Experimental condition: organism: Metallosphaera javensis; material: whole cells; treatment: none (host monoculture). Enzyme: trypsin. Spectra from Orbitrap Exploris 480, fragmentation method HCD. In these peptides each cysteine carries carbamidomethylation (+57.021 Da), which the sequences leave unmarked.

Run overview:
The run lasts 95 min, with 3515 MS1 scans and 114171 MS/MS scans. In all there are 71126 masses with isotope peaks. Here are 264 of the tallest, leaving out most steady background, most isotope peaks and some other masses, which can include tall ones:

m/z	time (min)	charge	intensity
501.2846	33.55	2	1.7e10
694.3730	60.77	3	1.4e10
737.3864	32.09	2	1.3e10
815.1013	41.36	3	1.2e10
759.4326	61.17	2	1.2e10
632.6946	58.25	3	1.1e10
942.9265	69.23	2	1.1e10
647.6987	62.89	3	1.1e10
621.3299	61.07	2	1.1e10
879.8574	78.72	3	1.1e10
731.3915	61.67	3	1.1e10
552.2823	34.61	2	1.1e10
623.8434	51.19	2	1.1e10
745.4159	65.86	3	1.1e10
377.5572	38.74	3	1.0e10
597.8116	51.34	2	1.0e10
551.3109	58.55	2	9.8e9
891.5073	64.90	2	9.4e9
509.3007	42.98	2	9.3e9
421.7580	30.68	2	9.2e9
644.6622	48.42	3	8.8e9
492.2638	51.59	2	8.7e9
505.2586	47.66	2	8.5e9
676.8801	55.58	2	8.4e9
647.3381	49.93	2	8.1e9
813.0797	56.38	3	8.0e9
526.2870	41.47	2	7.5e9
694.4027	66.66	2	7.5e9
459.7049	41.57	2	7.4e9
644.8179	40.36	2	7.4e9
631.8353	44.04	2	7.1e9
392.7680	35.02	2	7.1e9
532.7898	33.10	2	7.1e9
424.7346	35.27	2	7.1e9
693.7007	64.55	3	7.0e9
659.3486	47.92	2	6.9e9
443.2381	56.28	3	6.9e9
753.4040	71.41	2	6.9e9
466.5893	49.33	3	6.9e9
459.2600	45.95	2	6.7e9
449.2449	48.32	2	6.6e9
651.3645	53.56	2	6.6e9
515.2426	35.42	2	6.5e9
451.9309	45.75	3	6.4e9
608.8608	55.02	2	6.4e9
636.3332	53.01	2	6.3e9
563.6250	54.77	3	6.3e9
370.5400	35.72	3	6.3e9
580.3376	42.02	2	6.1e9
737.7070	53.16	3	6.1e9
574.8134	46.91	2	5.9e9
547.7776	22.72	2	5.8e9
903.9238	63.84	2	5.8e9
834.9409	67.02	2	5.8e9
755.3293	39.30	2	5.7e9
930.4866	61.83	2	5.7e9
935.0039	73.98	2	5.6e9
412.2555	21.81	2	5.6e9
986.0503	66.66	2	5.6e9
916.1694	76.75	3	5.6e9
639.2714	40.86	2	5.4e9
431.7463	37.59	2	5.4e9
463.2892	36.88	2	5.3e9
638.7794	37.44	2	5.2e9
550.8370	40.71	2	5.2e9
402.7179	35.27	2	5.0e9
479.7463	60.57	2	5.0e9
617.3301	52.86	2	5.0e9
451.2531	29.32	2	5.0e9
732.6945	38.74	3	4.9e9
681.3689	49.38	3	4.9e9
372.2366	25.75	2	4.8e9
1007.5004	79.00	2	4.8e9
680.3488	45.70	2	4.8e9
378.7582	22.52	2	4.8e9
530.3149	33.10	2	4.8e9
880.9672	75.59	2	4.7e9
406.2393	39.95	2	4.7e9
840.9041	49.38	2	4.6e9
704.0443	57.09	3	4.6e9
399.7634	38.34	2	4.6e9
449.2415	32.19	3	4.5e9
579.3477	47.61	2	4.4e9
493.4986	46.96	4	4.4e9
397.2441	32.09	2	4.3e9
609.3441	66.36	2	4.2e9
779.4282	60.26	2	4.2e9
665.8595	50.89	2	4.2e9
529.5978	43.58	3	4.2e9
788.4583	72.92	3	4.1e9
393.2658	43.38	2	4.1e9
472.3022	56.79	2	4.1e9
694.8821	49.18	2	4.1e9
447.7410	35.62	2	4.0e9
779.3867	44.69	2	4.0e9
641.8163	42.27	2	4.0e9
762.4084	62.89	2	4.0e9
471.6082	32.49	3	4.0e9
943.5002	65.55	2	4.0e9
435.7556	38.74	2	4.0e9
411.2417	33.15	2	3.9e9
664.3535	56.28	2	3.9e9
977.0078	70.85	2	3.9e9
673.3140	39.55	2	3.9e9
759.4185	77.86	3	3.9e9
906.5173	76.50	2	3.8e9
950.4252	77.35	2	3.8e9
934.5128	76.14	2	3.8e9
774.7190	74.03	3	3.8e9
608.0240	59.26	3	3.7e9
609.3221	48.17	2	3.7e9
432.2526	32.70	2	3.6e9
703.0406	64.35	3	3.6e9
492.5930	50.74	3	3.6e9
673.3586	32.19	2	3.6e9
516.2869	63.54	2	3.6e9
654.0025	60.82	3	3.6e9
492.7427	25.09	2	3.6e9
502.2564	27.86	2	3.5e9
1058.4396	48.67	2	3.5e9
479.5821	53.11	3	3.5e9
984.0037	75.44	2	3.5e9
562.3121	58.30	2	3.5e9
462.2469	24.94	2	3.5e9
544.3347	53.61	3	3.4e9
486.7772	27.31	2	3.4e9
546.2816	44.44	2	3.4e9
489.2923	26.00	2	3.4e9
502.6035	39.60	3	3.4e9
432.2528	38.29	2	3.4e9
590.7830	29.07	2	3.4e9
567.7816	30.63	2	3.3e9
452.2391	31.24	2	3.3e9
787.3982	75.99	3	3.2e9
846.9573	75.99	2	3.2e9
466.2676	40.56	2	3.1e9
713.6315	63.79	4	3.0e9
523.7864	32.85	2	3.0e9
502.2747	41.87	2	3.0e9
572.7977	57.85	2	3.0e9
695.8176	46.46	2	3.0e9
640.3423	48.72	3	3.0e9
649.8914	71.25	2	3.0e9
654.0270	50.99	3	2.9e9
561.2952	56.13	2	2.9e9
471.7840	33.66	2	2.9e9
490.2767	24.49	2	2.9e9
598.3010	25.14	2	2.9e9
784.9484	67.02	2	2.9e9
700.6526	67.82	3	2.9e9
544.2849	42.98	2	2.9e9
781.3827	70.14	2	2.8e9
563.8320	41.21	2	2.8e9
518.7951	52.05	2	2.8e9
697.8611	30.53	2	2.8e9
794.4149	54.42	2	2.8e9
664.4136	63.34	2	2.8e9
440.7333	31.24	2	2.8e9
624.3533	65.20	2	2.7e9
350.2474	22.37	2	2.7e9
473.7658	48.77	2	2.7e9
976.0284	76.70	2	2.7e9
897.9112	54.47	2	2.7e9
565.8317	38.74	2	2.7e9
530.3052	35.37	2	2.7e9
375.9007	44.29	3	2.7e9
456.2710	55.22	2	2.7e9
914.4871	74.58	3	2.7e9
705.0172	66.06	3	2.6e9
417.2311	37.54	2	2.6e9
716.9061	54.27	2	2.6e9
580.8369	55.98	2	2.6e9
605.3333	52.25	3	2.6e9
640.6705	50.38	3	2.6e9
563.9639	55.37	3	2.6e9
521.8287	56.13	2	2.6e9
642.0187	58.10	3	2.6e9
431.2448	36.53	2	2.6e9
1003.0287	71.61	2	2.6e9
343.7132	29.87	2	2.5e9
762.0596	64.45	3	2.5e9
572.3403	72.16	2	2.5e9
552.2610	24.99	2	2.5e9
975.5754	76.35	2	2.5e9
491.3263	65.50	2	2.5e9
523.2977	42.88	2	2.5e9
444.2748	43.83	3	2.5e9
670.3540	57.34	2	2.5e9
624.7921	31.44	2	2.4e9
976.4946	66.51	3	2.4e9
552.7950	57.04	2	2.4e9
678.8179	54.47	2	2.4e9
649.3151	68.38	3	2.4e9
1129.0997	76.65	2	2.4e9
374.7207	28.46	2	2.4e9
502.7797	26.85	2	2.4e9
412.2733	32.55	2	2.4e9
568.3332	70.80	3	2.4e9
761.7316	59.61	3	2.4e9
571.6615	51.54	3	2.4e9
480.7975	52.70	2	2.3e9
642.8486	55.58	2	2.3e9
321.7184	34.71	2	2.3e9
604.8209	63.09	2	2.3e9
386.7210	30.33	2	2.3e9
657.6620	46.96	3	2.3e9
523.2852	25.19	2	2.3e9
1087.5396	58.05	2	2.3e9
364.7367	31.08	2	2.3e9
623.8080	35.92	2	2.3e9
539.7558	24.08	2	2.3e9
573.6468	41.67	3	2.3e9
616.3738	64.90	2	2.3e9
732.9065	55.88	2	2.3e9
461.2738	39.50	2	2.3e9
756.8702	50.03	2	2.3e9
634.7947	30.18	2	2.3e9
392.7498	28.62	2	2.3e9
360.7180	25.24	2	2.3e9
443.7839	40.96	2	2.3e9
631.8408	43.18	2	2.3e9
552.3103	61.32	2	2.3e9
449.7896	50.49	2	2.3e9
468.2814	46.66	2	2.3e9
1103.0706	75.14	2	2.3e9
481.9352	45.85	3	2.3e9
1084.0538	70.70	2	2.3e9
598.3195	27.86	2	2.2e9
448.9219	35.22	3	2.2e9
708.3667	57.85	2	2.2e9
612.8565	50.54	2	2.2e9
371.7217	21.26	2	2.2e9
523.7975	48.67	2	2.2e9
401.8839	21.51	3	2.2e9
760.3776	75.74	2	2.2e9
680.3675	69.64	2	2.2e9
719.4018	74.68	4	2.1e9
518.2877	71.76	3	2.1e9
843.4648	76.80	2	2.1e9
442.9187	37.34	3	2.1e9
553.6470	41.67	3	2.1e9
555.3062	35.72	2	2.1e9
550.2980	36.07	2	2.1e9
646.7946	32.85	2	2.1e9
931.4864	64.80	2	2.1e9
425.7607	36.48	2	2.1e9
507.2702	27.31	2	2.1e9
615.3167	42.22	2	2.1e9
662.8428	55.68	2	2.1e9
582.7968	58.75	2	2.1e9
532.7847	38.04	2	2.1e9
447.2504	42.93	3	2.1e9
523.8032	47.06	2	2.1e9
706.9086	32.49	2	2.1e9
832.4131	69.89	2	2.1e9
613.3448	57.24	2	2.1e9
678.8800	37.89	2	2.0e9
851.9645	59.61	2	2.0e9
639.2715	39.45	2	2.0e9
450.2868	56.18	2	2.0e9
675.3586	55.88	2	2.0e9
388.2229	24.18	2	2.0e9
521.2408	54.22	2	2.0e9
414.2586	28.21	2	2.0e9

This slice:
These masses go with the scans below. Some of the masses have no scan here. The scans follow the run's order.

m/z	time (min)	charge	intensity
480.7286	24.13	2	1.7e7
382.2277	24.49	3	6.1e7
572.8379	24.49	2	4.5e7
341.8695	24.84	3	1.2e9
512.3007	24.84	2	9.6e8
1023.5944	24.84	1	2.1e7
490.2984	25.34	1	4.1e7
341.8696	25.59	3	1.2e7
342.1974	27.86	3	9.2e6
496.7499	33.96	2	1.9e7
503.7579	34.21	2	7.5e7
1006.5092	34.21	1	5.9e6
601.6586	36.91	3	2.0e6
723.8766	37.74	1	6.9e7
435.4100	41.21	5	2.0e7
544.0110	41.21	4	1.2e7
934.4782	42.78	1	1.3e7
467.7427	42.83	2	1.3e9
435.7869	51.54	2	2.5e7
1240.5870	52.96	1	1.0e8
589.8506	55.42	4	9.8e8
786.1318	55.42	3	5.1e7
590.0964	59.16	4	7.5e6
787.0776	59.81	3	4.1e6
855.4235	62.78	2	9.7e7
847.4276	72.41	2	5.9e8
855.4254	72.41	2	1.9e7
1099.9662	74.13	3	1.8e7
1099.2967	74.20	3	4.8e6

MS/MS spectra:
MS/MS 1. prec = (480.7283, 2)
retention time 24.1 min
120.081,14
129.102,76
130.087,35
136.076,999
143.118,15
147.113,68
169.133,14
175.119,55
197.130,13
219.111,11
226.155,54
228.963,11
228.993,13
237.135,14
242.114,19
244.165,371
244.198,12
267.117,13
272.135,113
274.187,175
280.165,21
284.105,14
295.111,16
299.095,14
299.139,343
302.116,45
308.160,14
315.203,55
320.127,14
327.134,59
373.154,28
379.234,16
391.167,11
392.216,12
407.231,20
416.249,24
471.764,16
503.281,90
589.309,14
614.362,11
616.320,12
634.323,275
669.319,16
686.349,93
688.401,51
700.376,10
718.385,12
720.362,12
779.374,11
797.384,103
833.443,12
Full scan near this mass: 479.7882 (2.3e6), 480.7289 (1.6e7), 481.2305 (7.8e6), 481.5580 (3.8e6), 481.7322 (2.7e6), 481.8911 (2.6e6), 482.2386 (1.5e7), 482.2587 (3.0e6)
Peaks accounted for:
147.11  y1 +K
244.17  y2 +P
315.20  y3 +A
416.25  y4 +T
503.28  y5 +S
634.32  y6 +M
797.38  y7 +Y
327.13  b2 +YY
129.10  y1-H2O
130.09  y1-NH3
226.16  y2-H2O
616.32  y6-H2O
779.37  y7-H2O
299.14  a2
267.12  int. YM-CO
295.11  int. YM
302.12  int. MST-H2O
320.13  int. MST
391.17  int. MSTA
136.08  imm Y
Candidate sequences:
  YYMSTAPK 0.99

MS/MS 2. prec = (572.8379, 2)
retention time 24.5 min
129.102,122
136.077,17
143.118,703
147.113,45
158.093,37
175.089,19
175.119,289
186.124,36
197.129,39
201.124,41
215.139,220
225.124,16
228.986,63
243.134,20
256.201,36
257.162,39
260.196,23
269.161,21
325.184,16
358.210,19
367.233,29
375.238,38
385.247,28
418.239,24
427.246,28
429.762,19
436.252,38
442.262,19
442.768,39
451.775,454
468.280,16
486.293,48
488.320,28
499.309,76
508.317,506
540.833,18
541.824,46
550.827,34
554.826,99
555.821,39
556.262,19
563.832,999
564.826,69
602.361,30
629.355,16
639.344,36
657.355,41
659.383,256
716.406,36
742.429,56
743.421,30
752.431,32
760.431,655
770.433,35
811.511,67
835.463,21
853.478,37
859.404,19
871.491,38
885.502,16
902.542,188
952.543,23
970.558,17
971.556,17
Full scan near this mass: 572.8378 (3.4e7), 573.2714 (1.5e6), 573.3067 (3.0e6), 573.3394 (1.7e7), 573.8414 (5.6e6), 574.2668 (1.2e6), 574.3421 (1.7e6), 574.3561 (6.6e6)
Peaks accounted for:
175.12  y1 +R
375.24  y3 +TV
488.32  y4 +L
602.36  y5 +N
659.38  y6 +G
760.43  y7 +T
902.54  y8 +K[+14.0157]
451.78  y8++
508.32  y9++ +L
243.13  b2 +EL
385.25  b3 +K[+14.0157]
486.29  b4 +T
657.36  b6 +GN
770.43  b7 +L
871.49  b8 +T
436.25  b8++
970.56  b9 +V
158.09  y1-NH3
257.16  y2-NH3
358.21  y3-NH3
742.43  y7-H2O
442.77  y8-H2O++
499.31  y9-H2O++
225.12  b2-H2O
367.23  b3-H2O
468.28  b4-H2O
639.34  b6-H2O
752.43  b7-H2O
853.48  b8-H2O
427.25  b8-H2O++
952.54  b9-H2O
215.14  a2
563.83  precursor-H2O++
201.12  int. TV
256.20  int. LK[+14.0157]
971.56  b9 13C
Candidate sequences:
  ELK[+14.0157]TGNLTVR 0.90

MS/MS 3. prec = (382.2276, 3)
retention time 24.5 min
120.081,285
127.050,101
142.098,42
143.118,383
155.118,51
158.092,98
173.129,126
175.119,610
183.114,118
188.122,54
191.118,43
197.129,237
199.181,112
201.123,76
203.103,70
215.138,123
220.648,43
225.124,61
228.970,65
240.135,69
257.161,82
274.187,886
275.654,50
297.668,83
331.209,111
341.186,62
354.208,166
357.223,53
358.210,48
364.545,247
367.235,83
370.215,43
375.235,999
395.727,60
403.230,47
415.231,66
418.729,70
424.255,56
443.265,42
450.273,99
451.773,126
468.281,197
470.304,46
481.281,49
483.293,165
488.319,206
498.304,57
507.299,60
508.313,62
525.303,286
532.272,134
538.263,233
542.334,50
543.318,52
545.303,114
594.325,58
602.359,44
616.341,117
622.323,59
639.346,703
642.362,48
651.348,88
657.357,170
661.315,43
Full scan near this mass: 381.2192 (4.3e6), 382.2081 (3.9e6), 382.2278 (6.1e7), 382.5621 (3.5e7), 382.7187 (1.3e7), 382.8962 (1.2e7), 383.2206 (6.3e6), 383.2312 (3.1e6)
Same neutral mass as scan 2, at another charge and at about the same time. The peaks in common include scan 2's b6, y1, y3, y4, y5, y8++ and y9++.
Peaks accounted for:
175.12  y1 +R
274.19  y2 +V
375.24  y3 +T
188.12  y3++
488.32  y4 +L
602.36  y5 +N
451.77  y8++ +K[+14.0157]TG
508.31  y9++ +L
543.32  b5
657.36  b6 +N
158.09  y1-NH3
257.16  y2-NH3
357.22  y3-H2O
358.21  y3-NH3
470.30  y4-H2O
642.36  y6-NH3
443.27  y8-NH3++
225.12  b2-H2O
367.24  b3-H2O
468.28  b4-H2O
525.30  b5-H2O
639.35  b6-H2O
215.14  a2
173.13  int. TV-CO
183.11  int. TV-H2O
201.12  int. TV
415.23  int. K[+14.0157]TGN
Candidate sequences:
  ELK[+14.0157]TGNLTVR 0.90

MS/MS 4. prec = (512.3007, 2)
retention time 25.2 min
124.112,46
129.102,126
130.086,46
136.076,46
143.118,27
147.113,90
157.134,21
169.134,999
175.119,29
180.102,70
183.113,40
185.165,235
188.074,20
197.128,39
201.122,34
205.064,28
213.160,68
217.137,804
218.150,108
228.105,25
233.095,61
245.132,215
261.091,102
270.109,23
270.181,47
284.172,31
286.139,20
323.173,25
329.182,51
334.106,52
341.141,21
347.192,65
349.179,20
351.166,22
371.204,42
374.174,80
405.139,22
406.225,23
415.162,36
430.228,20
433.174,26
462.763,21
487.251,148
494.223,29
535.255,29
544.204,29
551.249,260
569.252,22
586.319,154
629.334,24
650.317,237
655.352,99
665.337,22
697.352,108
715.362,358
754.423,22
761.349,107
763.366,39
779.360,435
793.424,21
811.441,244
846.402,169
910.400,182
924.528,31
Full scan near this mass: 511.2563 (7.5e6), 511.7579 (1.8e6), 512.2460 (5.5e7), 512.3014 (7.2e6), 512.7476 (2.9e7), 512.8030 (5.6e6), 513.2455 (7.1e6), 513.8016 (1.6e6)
Peaks accounted for:
147.11  y1 +K
284.17  y2 +H
371.20  y3 +S
655.35  y6 +GNI
754.42  y7 +V
811.44  y8 +G
406.23  y8++
924.53  y9 +L
462.76  y9++
213.16  b2 +VL
270.18  b3 +G
129.10  y1-H2O
130.09  y1-NH3
185.17  a2
Candidate sequences:
  VLGVGNISHK 0.99
Likely co-fragmented peptide: LM[+15.9949]EVGMEAK (2+), giving y2 218.15, y3 347.19, y5 535.26, y7 763.37, y8 910.40

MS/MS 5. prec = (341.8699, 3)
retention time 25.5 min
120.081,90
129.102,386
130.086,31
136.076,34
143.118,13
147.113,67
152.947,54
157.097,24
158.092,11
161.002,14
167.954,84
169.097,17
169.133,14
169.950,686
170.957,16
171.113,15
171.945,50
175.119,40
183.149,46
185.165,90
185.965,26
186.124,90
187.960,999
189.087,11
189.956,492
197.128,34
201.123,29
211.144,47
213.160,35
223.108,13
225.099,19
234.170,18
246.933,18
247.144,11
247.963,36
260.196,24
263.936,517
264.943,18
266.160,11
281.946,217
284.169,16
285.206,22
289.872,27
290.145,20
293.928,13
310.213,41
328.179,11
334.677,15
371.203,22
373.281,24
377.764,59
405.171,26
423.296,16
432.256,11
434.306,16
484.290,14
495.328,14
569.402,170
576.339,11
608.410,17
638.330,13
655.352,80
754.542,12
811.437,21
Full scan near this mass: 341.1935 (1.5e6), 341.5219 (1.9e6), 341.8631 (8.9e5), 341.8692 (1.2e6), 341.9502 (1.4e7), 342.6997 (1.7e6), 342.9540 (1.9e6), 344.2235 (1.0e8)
Same neutral mass as scan 4, at another charge and at about the same time. The peaks in common include that scan's b2, y1, y2, y3, y6 and y8.
Peaks accounted for:
147.11  y1 +K
284.17  y2 +H
371.20  y3 +S
484.29  y4 +I
655.35  y6 +GN
328.18  y6++
811.44  y8 +GV
213.16  b2 +VL
129.10  y1-H2O
130.09  y1-NH3
266.16  y2-H2O
638.33  y6-NH3
185.17  a2
Candidate sequences:
  VLGVGNISHK 0.90

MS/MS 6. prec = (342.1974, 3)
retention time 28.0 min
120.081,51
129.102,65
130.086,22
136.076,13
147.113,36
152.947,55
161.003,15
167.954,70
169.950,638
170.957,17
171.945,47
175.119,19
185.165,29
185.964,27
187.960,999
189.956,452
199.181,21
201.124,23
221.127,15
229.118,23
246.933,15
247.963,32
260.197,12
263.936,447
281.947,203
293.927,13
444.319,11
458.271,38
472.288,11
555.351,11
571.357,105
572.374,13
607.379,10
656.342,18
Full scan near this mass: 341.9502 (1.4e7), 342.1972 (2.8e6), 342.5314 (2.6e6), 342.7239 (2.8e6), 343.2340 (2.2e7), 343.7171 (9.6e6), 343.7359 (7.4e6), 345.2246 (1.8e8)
Peaks accounted for: none made
Candidate sequences: unknown

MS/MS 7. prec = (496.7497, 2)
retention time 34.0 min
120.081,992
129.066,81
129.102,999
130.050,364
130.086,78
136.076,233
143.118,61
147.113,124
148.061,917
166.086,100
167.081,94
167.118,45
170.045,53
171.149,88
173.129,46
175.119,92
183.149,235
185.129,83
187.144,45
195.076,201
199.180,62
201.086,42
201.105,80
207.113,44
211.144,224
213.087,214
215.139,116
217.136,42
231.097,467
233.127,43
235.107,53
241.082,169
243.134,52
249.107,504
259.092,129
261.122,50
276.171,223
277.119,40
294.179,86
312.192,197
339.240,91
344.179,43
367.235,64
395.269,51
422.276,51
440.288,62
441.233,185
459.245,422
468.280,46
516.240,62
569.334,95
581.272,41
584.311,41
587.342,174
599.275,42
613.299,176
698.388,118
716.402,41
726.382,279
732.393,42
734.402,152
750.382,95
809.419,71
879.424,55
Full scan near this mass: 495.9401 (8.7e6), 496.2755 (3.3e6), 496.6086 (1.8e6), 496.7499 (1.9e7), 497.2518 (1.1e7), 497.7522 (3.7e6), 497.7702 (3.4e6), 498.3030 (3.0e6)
Peaks accounted for:
148.06  y1 +E
249.11  y2 +T
459.25  y4 +PL
587.34  y5 +K
294.18  y5++
734.40  y6 +F
259.09  b2 +EE
130.05  y1-H2O
344.18  y3-H2O
441.23  y4-H2O
569.33  y5-H2O
716.40  y6-H2O
241.08  b2-H2O
516.24  b4-H2O
613.30  b5-H2O
726.38  b6-H2O
231.10  a2
183.15  int. PL-CO
187.14  int. LT-CO
211.14  int. PL
215.14  int. LT
276.17  int. FK
277.12  int. EF
312.19  int. PLT
339.24  int. KPL
440.29  int. KPLT
120.08  imm F
Candidate sequences:
  EEFKPLTE 0.90

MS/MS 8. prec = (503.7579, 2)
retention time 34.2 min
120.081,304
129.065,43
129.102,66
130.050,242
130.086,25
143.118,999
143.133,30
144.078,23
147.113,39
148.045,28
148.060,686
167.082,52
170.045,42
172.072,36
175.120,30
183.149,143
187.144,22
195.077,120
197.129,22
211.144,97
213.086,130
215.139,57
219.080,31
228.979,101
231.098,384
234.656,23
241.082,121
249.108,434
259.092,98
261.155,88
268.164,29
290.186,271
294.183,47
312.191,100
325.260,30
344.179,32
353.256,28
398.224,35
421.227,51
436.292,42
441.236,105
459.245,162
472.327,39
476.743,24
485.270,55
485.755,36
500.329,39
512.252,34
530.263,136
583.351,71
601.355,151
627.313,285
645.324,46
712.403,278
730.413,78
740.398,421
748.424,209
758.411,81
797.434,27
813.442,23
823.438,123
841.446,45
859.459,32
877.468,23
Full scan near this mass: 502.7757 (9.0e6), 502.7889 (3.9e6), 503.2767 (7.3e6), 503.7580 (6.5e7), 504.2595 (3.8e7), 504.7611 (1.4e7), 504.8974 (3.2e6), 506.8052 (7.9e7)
Compared with scan 7, this peptide measures about 14.02 Da heavier. Recurring here: that scan's b2, y1, y2 and y4. Moved by the same mass: that scan's y5 to 601.36, y6 to 748.42.
Peaks accounted for:
148.06  y1 +E
249.11  y2 +T
459.25  y4 +PL
601.36  y5 +K[+14.0157]
748.42  y6 +F
877.47  y7 +E
259.09  b2 +EE
645.32  b5 +FK[+14.0157]P
758.41  b6 +L
859.46  b7 +T
130.05  y1-H2O
344.18  y3-H2O
441.24  y4-H2O
583.35  y5-H2O
730.41  y6-H2O
241.08  b2-H2O
530.26  b4-H2O
627.31  b5-H2O
740.40  b6-H2O
841.45  b7-H2O
421.23  b7-H2O++
231.10  a2
183.15  int. PL-CO
187.14  int. LT-CO
197.13  int. LT-H2O
211.14  int. PL
215.14  int. LT
290.19  int. FK[+14.0157]
294.18  int. PLT-H2O
312.19  int. PLT
353.26  int. K[+14.0157]PL
120.08  imm F
Candidate sequences:
  EEFK[+14.0157]PLTE 0.90

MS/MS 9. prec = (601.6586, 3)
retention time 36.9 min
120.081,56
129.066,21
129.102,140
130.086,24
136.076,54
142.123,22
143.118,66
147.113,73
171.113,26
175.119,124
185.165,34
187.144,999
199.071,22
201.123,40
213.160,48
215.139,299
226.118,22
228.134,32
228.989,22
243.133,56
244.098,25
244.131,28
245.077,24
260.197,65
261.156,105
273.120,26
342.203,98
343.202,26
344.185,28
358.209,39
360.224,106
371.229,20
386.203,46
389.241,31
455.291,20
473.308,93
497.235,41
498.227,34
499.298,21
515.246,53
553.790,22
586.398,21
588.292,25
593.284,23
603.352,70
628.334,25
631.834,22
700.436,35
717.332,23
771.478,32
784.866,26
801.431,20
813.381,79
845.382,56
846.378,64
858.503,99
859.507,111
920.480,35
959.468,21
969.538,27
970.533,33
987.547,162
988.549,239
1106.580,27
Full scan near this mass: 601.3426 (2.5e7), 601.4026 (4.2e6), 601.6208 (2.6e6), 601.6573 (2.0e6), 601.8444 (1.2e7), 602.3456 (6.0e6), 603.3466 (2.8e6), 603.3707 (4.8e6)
Peaks accounted for:
175.12  y1 +R
920.48  y8
1106.58  y10 +SV
553.79  y10++
631.83  y12++ +GV
129.07  b2 +AG
Candidate sequences:
  AGAEVIGVSVDSVSTQKR 0.90
Likely co-fragmented peptide: TLESANIIVNK (2+), giving y1 147.11, b2 215.14, y2 261.16, b3 344.19, y3 360.22, y4 473.31, y6 700.44, y7 771.48, y8 858.50, y9 987.55

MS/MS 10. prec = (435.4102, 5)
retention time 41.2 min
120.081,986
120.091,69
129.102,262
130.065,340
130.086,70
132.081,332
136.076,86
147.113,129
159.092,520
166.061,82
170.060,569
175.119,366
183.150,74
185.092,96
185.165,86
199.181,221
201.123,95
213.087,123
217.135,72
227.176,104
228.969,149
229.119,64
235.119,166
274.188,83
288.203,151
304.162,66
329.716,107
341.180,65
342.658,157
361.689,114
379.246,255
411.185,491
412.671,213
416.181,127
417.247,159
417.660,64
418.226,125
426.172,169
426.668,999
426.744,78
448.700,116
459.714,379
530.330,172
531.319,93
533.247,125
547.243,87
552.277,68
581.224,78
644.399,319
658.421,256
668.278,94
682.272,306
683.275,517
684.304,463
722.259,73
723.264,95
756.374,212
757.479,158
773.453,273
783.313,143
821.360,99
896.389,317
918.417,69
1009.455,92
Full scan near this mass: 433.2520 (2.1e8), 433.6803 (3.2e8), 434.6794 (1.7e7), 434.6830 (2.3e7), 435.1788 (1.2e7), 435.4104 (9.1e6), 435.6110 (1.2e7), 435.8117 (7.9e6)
Peaks accounted for:
175.12  y1 +R
304.16  y2 +E
547.24  y4 +EN
684.30  y5 +H
342.66  y5++
821.36  y6 +H
411.19  y6++
918.42  y7 +P
459.71  y7++
533.25  y8++ +F
229.12  b2 +ID
896.39  b9
448.70  b9++
201.12  a2
120.08  imm F
Candidate sequences:
  IDIHGGGMDLVFPHHENER 0.99

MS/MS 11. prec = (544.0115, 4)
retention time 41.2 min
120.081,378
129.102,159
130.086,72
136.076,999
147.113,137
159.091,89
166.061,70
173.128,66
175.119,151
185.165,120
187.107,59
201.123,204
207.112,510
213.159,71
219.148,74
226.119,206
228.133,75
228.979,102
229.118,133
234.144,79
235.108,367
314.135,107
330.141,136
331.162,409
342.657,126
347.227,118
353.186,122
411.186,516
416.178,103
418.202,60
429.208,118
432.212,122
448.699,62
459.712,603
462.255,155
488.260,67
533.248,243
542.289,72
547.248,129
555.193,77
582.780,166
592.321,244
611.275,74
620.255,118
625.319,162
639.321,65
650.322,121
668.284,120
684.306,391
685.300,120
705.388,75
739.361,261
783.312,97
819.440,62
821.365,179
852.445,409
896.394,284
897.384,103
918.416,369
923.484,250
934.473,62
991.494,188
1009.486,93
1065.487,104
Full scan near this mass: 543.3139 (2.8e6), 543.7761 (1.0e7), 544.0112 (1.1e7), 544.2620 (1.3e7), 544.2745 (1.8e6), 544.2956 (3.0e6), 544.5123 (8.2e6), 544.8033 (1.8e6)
Same neutral mass as scan 10, at another charge and at about the same time. The peaks in common include that scan's y4, y5, y5++, y6, y6++, y7, y7++ and y8++.
Peaks accounted for:
175.12  y1 +R
418.20  y3 +NE
547.25  y4 +E
684.31  y5 +H
342.66  y5++
821.37  y6 +H
411.19  y6++
918.42  y7 +P
459.71  y7++
1065.49  y8 +F
533.25  y8++
582.78  y9++ +V
639.32  y10++ +L
611.28  y16+++
229.12  b2 +ID
650.32  b7
896.39  b9 +MD
448.70  b9++
1009.49  b10 +L
201.12  a2
120.08  imm F
Candidate sequences:
  IDIHGGGMDLVFPHHENER 0.99

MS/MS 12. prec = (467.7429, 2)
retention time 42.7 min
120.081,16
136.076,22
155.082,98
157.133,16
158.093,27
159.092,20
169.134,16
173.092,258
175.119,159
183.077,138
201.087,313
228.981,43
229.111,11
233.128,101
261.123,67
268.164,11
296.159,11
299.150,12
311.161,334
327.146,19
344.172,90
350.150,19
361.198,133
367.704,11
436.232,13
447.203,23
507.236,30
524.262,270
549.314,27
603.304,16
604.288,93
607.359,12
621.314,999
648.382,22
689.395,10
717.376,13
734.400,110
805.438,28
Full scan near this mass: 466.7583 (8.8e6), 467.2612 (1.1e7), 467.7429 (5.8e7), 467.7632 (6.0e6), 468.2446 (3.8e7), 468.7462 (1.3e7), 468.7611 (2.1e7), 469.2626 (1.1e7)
Peaks accounted for:
175.12  y1 +R
361.20  y2 +W
524.26  y3 +Y
621.31  y4 +P
311.16  y4++
734.40  y5 +L
367.70  y5++
805.44  y6 +A
201.09  b2 +EA
158.09  y1-NH3
344.17  y2-NH3
507.24  y3-NH3
603.30  y4-H2O
604.29  y4-NH3
717.38  y5-NH3
183.08  b2-H2O
296.16  b3-H2O
173.09  a2
233.13  int. PY-CO
261.12  int. PY
350.15  int. YW
447.20  int. PYW
136.08  imm Y
159.09  imm W
Candidate sequences:
  EALPYWR 0.99

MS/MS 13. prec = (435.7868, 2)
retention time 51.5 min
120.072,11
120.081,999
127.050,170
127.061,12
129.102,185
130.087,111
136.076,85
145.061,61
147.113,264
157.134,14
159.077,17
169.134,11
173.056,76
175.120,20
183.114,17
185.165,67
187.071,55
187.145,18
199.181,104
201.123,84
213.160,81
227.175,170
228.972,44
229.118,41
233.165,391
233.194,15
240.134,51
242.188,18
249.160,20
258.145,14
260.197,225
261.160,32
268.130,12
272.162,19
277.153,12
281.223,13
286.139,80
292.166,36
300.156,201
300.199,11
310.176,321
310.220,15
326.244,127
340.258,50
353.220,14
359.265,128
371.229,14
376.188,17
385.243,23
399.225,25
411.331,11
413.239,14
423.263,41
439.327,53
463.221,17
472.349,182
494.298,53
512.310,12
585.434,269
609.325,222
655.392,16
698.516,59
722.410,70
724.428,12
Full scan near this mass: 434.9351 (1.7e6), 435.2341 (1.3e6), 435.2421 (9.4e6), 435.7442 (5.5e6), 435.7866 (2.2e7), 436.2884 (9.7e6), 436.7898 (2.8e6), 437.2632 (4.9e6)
Peaks accounted for:
147.11  y1 +K
260.20  y2 +I
359.27  y3 +V
472.35  y4 +I
585.43  y5 +L
698.52  y6 +I
173.06  b2 +GD
286.14  b3 +I
399.23  b4 +L
512.31  b5 +I
129.10  y1-H2O
130.09  y1-NH3
242.19  y2-H2O
268.13  b3-H2O
494.30  b5-H2O
145.06  a2
258.15  a3
371.23  a4
326.24  int. LIV
340.26  int. ILI
439.33  int. ILIV
Candidate sequences:
  GDILIVIK 0.99

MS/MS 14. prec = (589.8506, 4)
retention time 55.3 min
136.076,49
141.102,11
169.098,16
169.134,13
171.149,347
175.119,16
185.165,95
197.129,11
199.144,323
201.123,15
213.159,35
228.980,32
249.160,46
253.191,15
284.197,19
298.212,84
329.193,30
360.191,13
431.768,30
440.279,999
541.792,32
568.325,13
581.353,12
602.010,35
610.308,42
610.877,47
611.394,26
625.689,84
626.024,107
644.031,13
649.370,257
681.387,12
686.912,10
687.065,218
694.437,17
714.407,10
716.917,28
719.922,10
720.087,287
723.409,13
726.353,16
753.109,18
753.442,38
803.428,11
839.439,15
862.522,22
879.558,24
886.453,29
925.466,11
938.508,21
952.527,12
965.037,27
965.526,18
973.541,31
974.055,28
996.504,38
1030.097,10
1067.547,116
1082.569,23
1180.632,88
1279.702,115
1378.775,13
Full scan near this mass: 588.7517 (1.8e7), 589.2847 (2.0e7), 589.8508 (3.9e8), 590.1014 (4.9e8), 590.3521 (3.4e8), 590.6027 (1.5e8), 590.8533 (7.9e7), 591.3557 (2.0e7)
Peaks accounted for:
175.12  y1 +R
329.19  y3 +PG
879.56  y8
440.28  y8++
610.88  y11++ +IID
716.92  y13++ +PD
568.33  y15+++ +NR
602.01  y16+++ +T
625.69  y17+++ +A
973.54  y18++ +A
649.37  y18+++
1030.10  y19++ +I
687.07  y19+++
720.09  y20+++ +V
753.11  y21+++ +V
199.14  b2 +VV
298.21  b3 +V
581.35  y5-NH3
694.44  y6-NH3
862.52  y8-NH3
431.77  y8-NH3++
965.04  y18-NH3++
171.15  a2
141.10  int. PA-CO
169.10  int. PA
185.17  int. VI-CO
213.16  int. VI
284.20  int. VIA
626.02  y17+++ 13C
753.44  y21+++ 13C
Candidate sequences:
  VVVIAATNRPDIIDPALLRPGR 0.50
  VVVIAATNRPDILDPALLRPGR 0.50
Mass alone cannot separate the I and L versions.

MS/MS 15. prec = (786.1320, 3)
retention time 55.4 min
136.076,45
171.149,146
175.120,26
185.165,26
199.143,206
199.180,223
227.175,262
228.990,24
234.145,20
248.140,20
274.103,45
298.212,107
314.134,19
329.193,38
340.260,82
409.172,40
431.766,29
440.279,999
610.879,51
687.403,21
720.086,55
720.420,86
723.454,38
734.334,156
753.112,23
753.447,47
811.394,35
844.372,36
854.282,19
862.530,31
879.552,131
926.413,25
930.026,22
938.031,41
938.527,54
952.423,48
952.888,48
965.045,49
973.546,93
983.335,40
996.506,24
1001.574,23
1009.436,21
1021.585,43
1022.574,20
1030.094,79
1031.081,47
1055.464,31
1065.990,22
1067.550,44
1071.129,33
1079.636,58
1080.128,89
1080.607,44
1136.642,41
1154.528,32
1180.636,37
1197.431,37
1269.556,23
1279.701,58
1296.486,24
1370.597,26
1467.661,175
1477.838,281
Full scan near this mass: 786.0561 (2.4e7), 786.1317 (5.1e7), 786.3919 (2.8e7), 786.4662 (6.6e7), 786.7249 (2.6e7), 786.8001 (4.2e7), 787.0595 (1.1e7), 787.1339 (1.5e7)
Peaks accounted for:
175.12  y1 +R
329.19  y3 +PG
879.55  y8
440.28  y8++
610.88  y11++ +IID
938.03  y17++
973.55  y18++ +A
1030.09  y19++ +I
1079.64  y20++ +V
720.09  y20+++
753.11  y21+++ +V
199.14  b2 +VV
298.21  b3 +V
1136.64  b11
1477.84  b14 +IID
862.53  y8-NH3
431.77  y8-NH3++
965.05  y18-NH3++
1021.59  y19-NH3++
171.15  a2
199.18  int. II-CO
227.18  int. II
720.42  y20+++ 13C
753.45  y21+++ 13C
938.53  y17++ 13C
1080.13  y20++ 13C
Candidate sequences:
  VVVIAATNRPDIIDPALLRPGR 0.45
  VVVIAATNRPDILDPALLRPGR 0.45
Mass alone cannot separate the I and L versions.

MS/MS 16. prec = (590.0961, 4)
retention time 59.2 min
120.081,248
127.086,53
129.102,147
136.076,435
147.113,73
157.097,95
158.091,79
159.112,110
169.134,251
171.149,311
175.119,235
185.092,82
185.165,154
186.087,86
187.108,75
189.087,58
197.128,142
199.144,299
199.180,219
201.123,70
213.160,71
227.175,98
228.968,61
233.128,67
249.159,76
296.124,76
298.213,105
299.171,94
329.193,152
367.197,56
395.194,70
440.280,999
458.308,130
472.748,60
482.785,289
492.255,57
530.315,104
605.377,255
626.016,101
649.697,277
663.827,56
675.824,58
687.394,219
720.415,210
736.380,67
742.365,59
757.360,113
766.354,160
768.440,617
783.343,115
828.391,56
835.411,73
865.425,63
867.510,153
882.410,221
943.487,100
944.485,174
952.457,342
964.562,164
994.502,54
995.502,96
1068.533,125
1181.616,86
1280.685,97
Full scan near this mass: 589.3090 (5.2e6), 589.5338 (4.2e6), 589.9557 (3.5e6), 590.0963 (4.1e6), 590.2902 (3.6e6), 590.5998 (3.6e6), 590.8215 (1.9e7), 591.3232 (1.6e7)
Peaks accounted for:
175.12  y1 +R
329.19  y3 +PG
440.28  y8++
530.32  y14+++
626.02  y17+++ +ATN[+0.9840]
649.70  y18+++ +A
687.39  y19+++ +I
720.42  y20+++ +V
199.14  b2 +VV
298.21  b3 +V
158.09  y1-NH3
171.15  a2
Candidate sequences:
  VVVIAATN[+0.9840]RPDIIDPALLRPGR 0.40
  VVVIAATN[+0.9840]RPDILDPALLRPGR 0.40
Mass alone cannot separate the I and L versions.

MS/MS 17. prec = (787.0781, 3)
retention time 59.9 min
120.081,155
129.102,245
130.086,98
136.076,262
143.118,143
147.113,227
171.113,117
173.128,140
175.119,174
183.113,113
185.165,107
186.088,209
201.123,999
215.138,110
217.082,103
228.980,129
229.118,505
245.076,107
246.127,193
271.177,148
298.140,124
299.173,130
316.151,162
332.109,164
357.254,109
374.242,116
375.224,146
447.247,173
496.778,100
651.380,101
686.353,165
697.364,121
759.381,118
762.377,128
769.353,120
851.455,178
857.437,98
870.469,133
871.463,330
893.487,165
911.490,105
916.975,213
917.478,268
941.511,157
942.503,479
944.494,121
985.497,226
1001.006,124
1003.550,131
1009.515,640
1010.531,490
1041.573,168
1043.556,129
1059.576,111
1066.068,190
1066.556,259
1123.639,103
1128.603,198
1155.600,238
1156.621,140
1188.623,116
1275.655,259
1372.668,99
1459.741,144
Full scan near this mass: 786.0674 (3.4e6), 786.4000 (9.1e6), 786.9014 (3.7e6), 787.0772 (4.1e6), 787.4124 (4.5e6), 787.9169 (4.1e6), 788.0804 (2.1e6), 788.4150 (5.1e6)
Peaks accounted for:
147.11  y1 +K
374.24  y3 +IN
1003.55  y8
851.46  y14++
916.98  y15++ +M
1009.52  y17++ +GQ
229.12  b2 +DI
129.10  y1-H2O
130.09  y1-NH3
1001.01  y17-NH3++
769.35  b7-H2O
201.12  a2
299.17  int. IGQ
917.48  y15++ 13C
Candidate sequences:
  DIIGQMELDEVLSKREEINK 0.90

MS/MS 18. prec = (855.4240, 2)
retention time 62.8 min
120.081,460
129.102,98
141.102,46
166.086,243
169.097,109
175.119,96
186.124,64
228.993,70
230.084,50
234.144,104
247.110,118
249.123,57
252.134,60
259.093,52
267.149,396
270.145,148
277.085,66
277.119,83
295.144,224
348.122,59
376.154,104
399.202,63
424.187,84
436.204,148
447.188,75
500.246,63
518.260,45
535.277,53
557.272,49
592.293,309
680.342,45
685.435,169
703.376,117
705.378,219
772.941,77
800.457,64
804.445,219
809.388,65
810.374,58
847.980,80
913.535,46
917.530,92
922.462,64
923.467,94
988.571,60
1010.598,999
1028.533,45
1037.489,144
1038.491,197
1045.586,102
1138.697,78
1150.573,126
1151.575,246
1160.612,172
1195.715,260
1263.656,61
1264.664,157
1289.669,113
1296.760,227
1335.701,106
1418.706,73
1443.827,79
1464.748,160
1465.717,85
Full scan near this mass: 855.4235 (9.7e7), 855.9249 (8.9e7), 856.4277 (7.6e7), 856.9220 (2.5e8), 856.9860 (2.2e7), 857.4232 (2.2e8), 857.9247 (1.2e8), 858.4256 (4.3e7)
Peaks accounted for:
175.12  y1 +R
680.34  y5
922.46  y7 +LE
1037.49  y8 +D
1150.57  y9 +L
1263.66  y10 +L
247.11  b2 +VM[+15.9949]
376.15  b3 +E
447.19  b4 +A
120.08  imm F
Candidate sequences:
  VM[+15.9949]EALLDLEETQFR 0.99

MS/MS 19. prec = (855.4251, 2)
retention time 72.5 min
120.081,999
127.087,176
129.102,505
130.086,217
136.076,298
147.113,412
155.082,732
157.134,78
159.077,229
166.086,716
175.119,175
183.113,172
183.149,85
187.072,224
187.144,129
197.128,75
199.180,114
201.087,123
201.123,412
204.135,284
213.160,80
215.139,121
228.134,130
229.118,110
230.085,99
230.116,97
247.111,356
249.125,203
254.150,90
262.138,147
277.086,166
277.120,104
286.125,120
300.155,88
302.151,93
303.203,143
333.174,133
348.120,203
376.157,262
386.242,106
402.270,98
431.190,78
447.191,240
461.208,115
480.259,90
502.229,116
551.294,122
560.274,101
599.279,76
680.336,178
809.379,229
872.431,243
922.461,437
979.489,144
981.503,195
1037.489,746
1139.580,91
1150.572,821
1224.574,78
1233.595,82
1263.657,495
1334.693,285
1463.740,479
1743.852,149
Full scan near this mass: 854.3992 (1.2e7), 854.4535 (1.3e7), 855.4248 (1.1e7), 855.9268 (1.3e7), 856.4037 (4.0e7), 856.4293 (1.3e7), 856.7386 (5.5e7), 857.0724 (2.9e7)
Same precursor as scan 18, but 10 min later. Recurring here: that scan's b3, b4, y1, y5, y7, y8, y9 and y10.
Peaks accounted for:
175.12  y1 +R
551.29  y4 +TQF
680.34  y5 +E
809.38  y6 +E
922.46  y7 +L
1037.49  y8 +D
1150.57  y9 +L
1263.66  y10 +L
1334.69  y11 +A
1463.74  y12 +E
247.11  b2 +VM[+15.9949]
376.16  b3 +E
447.19  b4 +A
560.27  b5 +L
183.11  b2-CH4SO
201.09  int. EA
201.12  int. LD-CO
229.12  int. LD
277.09  int. M[+15.9949]E
348.12  int. M[+15.9949]EA
461.21  int. M[+15.9949]EAL
120.08  imm F
Candidate sequences:
  VM[+15.9949]EALLDLEETQFR 0.99

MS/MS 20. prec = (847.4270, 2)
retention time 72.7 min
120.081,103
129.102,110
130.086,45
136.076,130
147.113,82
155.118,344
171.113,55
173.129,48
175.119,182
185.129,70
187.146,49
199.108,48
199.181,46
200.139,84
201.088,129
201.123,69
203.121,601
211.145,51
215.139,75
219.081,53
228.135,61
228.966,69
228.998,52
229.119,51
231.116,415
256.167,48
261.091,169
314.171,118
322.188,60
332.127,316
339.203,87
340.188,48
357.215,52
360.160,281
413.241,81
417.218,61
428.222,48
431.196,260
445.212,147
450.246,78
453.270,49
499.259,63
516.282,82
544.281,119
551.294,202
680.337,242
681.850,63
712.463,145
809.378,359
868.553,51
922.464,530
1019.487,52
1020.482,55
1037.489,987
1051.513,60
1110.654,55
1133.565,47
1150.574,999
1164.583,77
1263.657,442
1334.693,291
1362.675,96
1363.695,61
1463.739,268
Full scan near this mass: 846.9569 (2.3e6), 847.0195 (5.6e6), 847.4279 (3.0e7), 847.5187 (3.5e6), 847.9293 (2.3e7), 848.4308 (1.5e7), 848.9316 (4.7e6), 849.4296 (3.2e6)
Against scan 18, this peptide measures about 15.99 Da lighter. Shared peaks include that scan's y1, y5, y7, y8, y9 and y10. Moved by the same mass: scan 18's b2 to 231.12, b3 to 360.16, b4 to 431.20.
Peaks accounted for:
175.12  y1 +R
322.19  y2 +F
450.25  y3 +Q
551.29  y4 +T
680.34  y5 +E
809.38  y6 +E
922.46  y7 +L
1037.49  y8 +D
1150.57  y9 +L
1263.66  y10 +L
1334.69  y11 +A
1463.74  y12 +E
231.12  b2 +VM
360.16  b3 +E
431.20  b4 +A
544.28  b5 +L
1019.49  y8-H2O
203.12  a2
516.28  a5
185.13  int. AL
201.09  int. EA
201.12  int. LD-CO
229.12  int. LD
261.09  int. ME
314.17  int. EAL
332.13  int. MEA
413.24  int. ALLD
445.21  int. MEAL
120.08  imm F
1020.48  y8-H2O 13C
Candidate sequences:
  VMEALLDLEETQFR 0.99

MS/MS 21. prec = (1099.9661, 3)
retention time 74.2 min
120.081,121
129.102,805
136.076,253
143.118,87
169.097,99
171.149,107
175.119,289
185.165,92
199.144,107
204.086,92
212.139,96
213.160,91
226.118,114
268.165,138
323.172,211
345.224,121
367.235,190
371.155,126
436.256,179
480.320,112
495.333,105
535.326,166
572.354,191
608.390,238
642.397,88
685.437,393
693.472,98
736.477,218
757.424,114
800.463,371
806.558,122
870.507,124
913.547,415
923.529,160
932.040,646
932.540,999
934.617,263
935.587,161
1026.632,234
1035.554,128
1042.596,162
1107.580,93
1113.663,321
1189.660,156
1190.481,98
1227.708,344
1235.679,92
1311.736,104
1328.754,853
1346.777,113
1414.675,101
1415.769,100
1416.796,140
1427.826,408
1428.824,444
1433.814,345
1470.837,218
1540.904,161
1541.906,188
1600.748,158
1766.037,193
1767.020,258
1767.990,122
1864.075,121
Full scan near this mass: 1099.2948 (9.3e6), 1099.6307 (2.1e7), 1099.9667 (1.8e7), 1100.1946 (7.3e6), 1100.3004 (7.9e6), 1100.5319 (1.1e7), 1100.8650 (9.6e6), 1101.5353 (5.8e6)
Peaks accounted for:
175.12  y1 +R
345.22  y3 +GI
572.35  y5 +NL
685.44  y6 +I
800.46  y7 +D
913.55  y8 +I
1026.63  y9 +L
1113.66  y10 +S
1227.71  y11 +N
1328.75  y12 +T
1427.83  y13 +V
1540.90  y14 +L
932.04  y17++ +PPQ
199.14  b2 +VV
693.47  b7
806.56  b8 +I
934.62  b9 +Q
1346.78  b13
1433.81  b14 +S
1311.74  y12-NH3
923.53  y17-NH3++
1416.80  b14-NH3
757.42  b15-NH3++
171.15  a2
185.17  int. LV-CO
213.16  int. LV
226.12  int. QP
268.17  int. PGL
323.17  int. PPQ
367.24  int. PGLV
436.26  int. PPQL
480.32  int. PGLVI
535.33  int. PPQLV
932.54  y17++ 13C
1428.82  y13 13C
1541.91  y14 13C
Candidate sequences:
  VVKPGLVIQPNSNSPPQLVTNSLIDINLGIR via the M+2 peak 0.99

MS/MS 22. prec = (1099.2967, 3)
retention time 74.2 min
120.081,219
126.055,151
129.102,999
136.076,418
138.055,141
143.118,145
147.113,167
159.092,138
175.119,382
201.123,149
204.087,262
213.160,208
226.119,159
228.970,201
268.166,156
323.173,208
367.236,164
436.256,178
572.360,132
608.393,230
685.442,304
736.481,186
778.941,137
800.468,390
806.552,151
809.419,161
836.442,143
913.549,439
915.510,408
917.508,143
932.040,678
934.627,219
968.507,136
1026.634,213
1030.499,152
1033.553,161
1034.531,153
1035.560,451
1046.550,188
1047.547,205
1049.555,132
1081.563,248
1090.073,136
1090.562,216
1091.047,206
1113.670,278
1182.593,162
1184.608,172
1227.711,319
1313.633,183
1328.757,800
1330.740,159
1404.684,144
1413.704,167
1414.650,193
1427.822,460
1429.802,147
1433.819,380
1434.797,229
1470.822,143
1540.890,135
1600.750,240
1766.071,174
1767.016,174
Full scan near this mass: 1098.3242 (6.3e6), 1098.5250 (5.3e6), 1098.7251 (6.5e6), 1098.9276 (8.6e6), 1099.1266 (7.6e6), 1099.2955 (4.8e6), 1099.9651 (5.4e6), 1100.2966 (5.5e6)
Peaks accounted for:
175.12  y1 +R
572.36  y5
685.44  y6 +I
800.47  y7 +D
913.55  y8 +I
1026.63  y9 +L
1113.67  y10 +S
1227.71  y11 +N
1328.76  y12 +T
1427.82  y13 +V
1540.89  y14 +L
932.04  y17++ +PPQ
806.55  b8
934.63  b9 +Q
1433.82  b14
268.17  int. PGL
323.17  int. PPQ
367.24  int. PGLV
436.26  int. PPQL
Candidate sequences:
  VVKPGLVIQPNSNSPPQLVTNSLIDINLGIR 0.90

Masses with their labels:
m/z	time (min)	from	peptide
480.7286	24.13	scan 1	YYMSTAPK
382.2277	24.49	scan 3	ELK[+14.0157]TGNLTVR
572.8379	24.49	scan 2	ELK[+14.0157]TGNLTVR
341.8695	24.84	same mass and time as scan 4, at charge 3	VLGVGNISHK
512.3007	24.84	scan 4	VLGVGNISHK
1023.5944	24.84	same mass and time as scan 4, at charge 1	VLGVGNISHK
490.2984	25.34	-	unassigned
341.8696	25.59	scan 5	VLGVGNISHK
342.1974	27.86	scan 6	unassigned
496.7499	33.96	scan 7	EEFKPLTE
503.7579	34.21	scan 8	EEFK[+14.0157]PLTE
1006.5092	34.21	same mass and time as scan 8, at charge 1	EEFK[+14.0157]PLTE
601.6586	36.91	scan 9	AGAEVIGVSVDSVSTQKR
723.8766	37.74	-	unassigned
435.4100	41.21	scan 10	IDIHGGGMDLVFPHHENER
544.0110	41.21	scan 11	IDIHGGGMDLVFPHHENER
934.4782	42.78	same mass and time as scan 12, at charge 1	EALPYWR
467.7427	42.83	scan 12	EALPYWR
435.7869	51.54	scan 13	GDILIVIK
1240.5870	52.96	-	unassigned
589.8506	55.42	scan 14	VVVIAATNRPDIIDPALLRPGR (I or L uncertain)
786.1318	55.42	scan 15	VVVIAATNRPDIIDPALLRPGR (I or L uncertain)
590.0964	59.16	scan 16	VVVIAATN[+0.9840]RPDIIDPALLRPGR (only a guess)
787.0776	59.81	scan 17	DIIGQMELDEVLSKREEINK
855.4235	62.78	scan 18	VM[+15.9949]EALLDLEETQFR
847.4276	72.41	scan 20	VMEALLDLEETQFR
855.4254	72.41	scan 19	VM[+15.9949]EALLDLEETQFR
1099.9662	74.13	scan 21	VVKPGLVIQPNSNSPPQLVTNSLIDINLGIR via the M+2 peak
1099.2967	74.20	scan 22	VVKPGLVIQPNSNSPPQLVTNSLIDINLGIR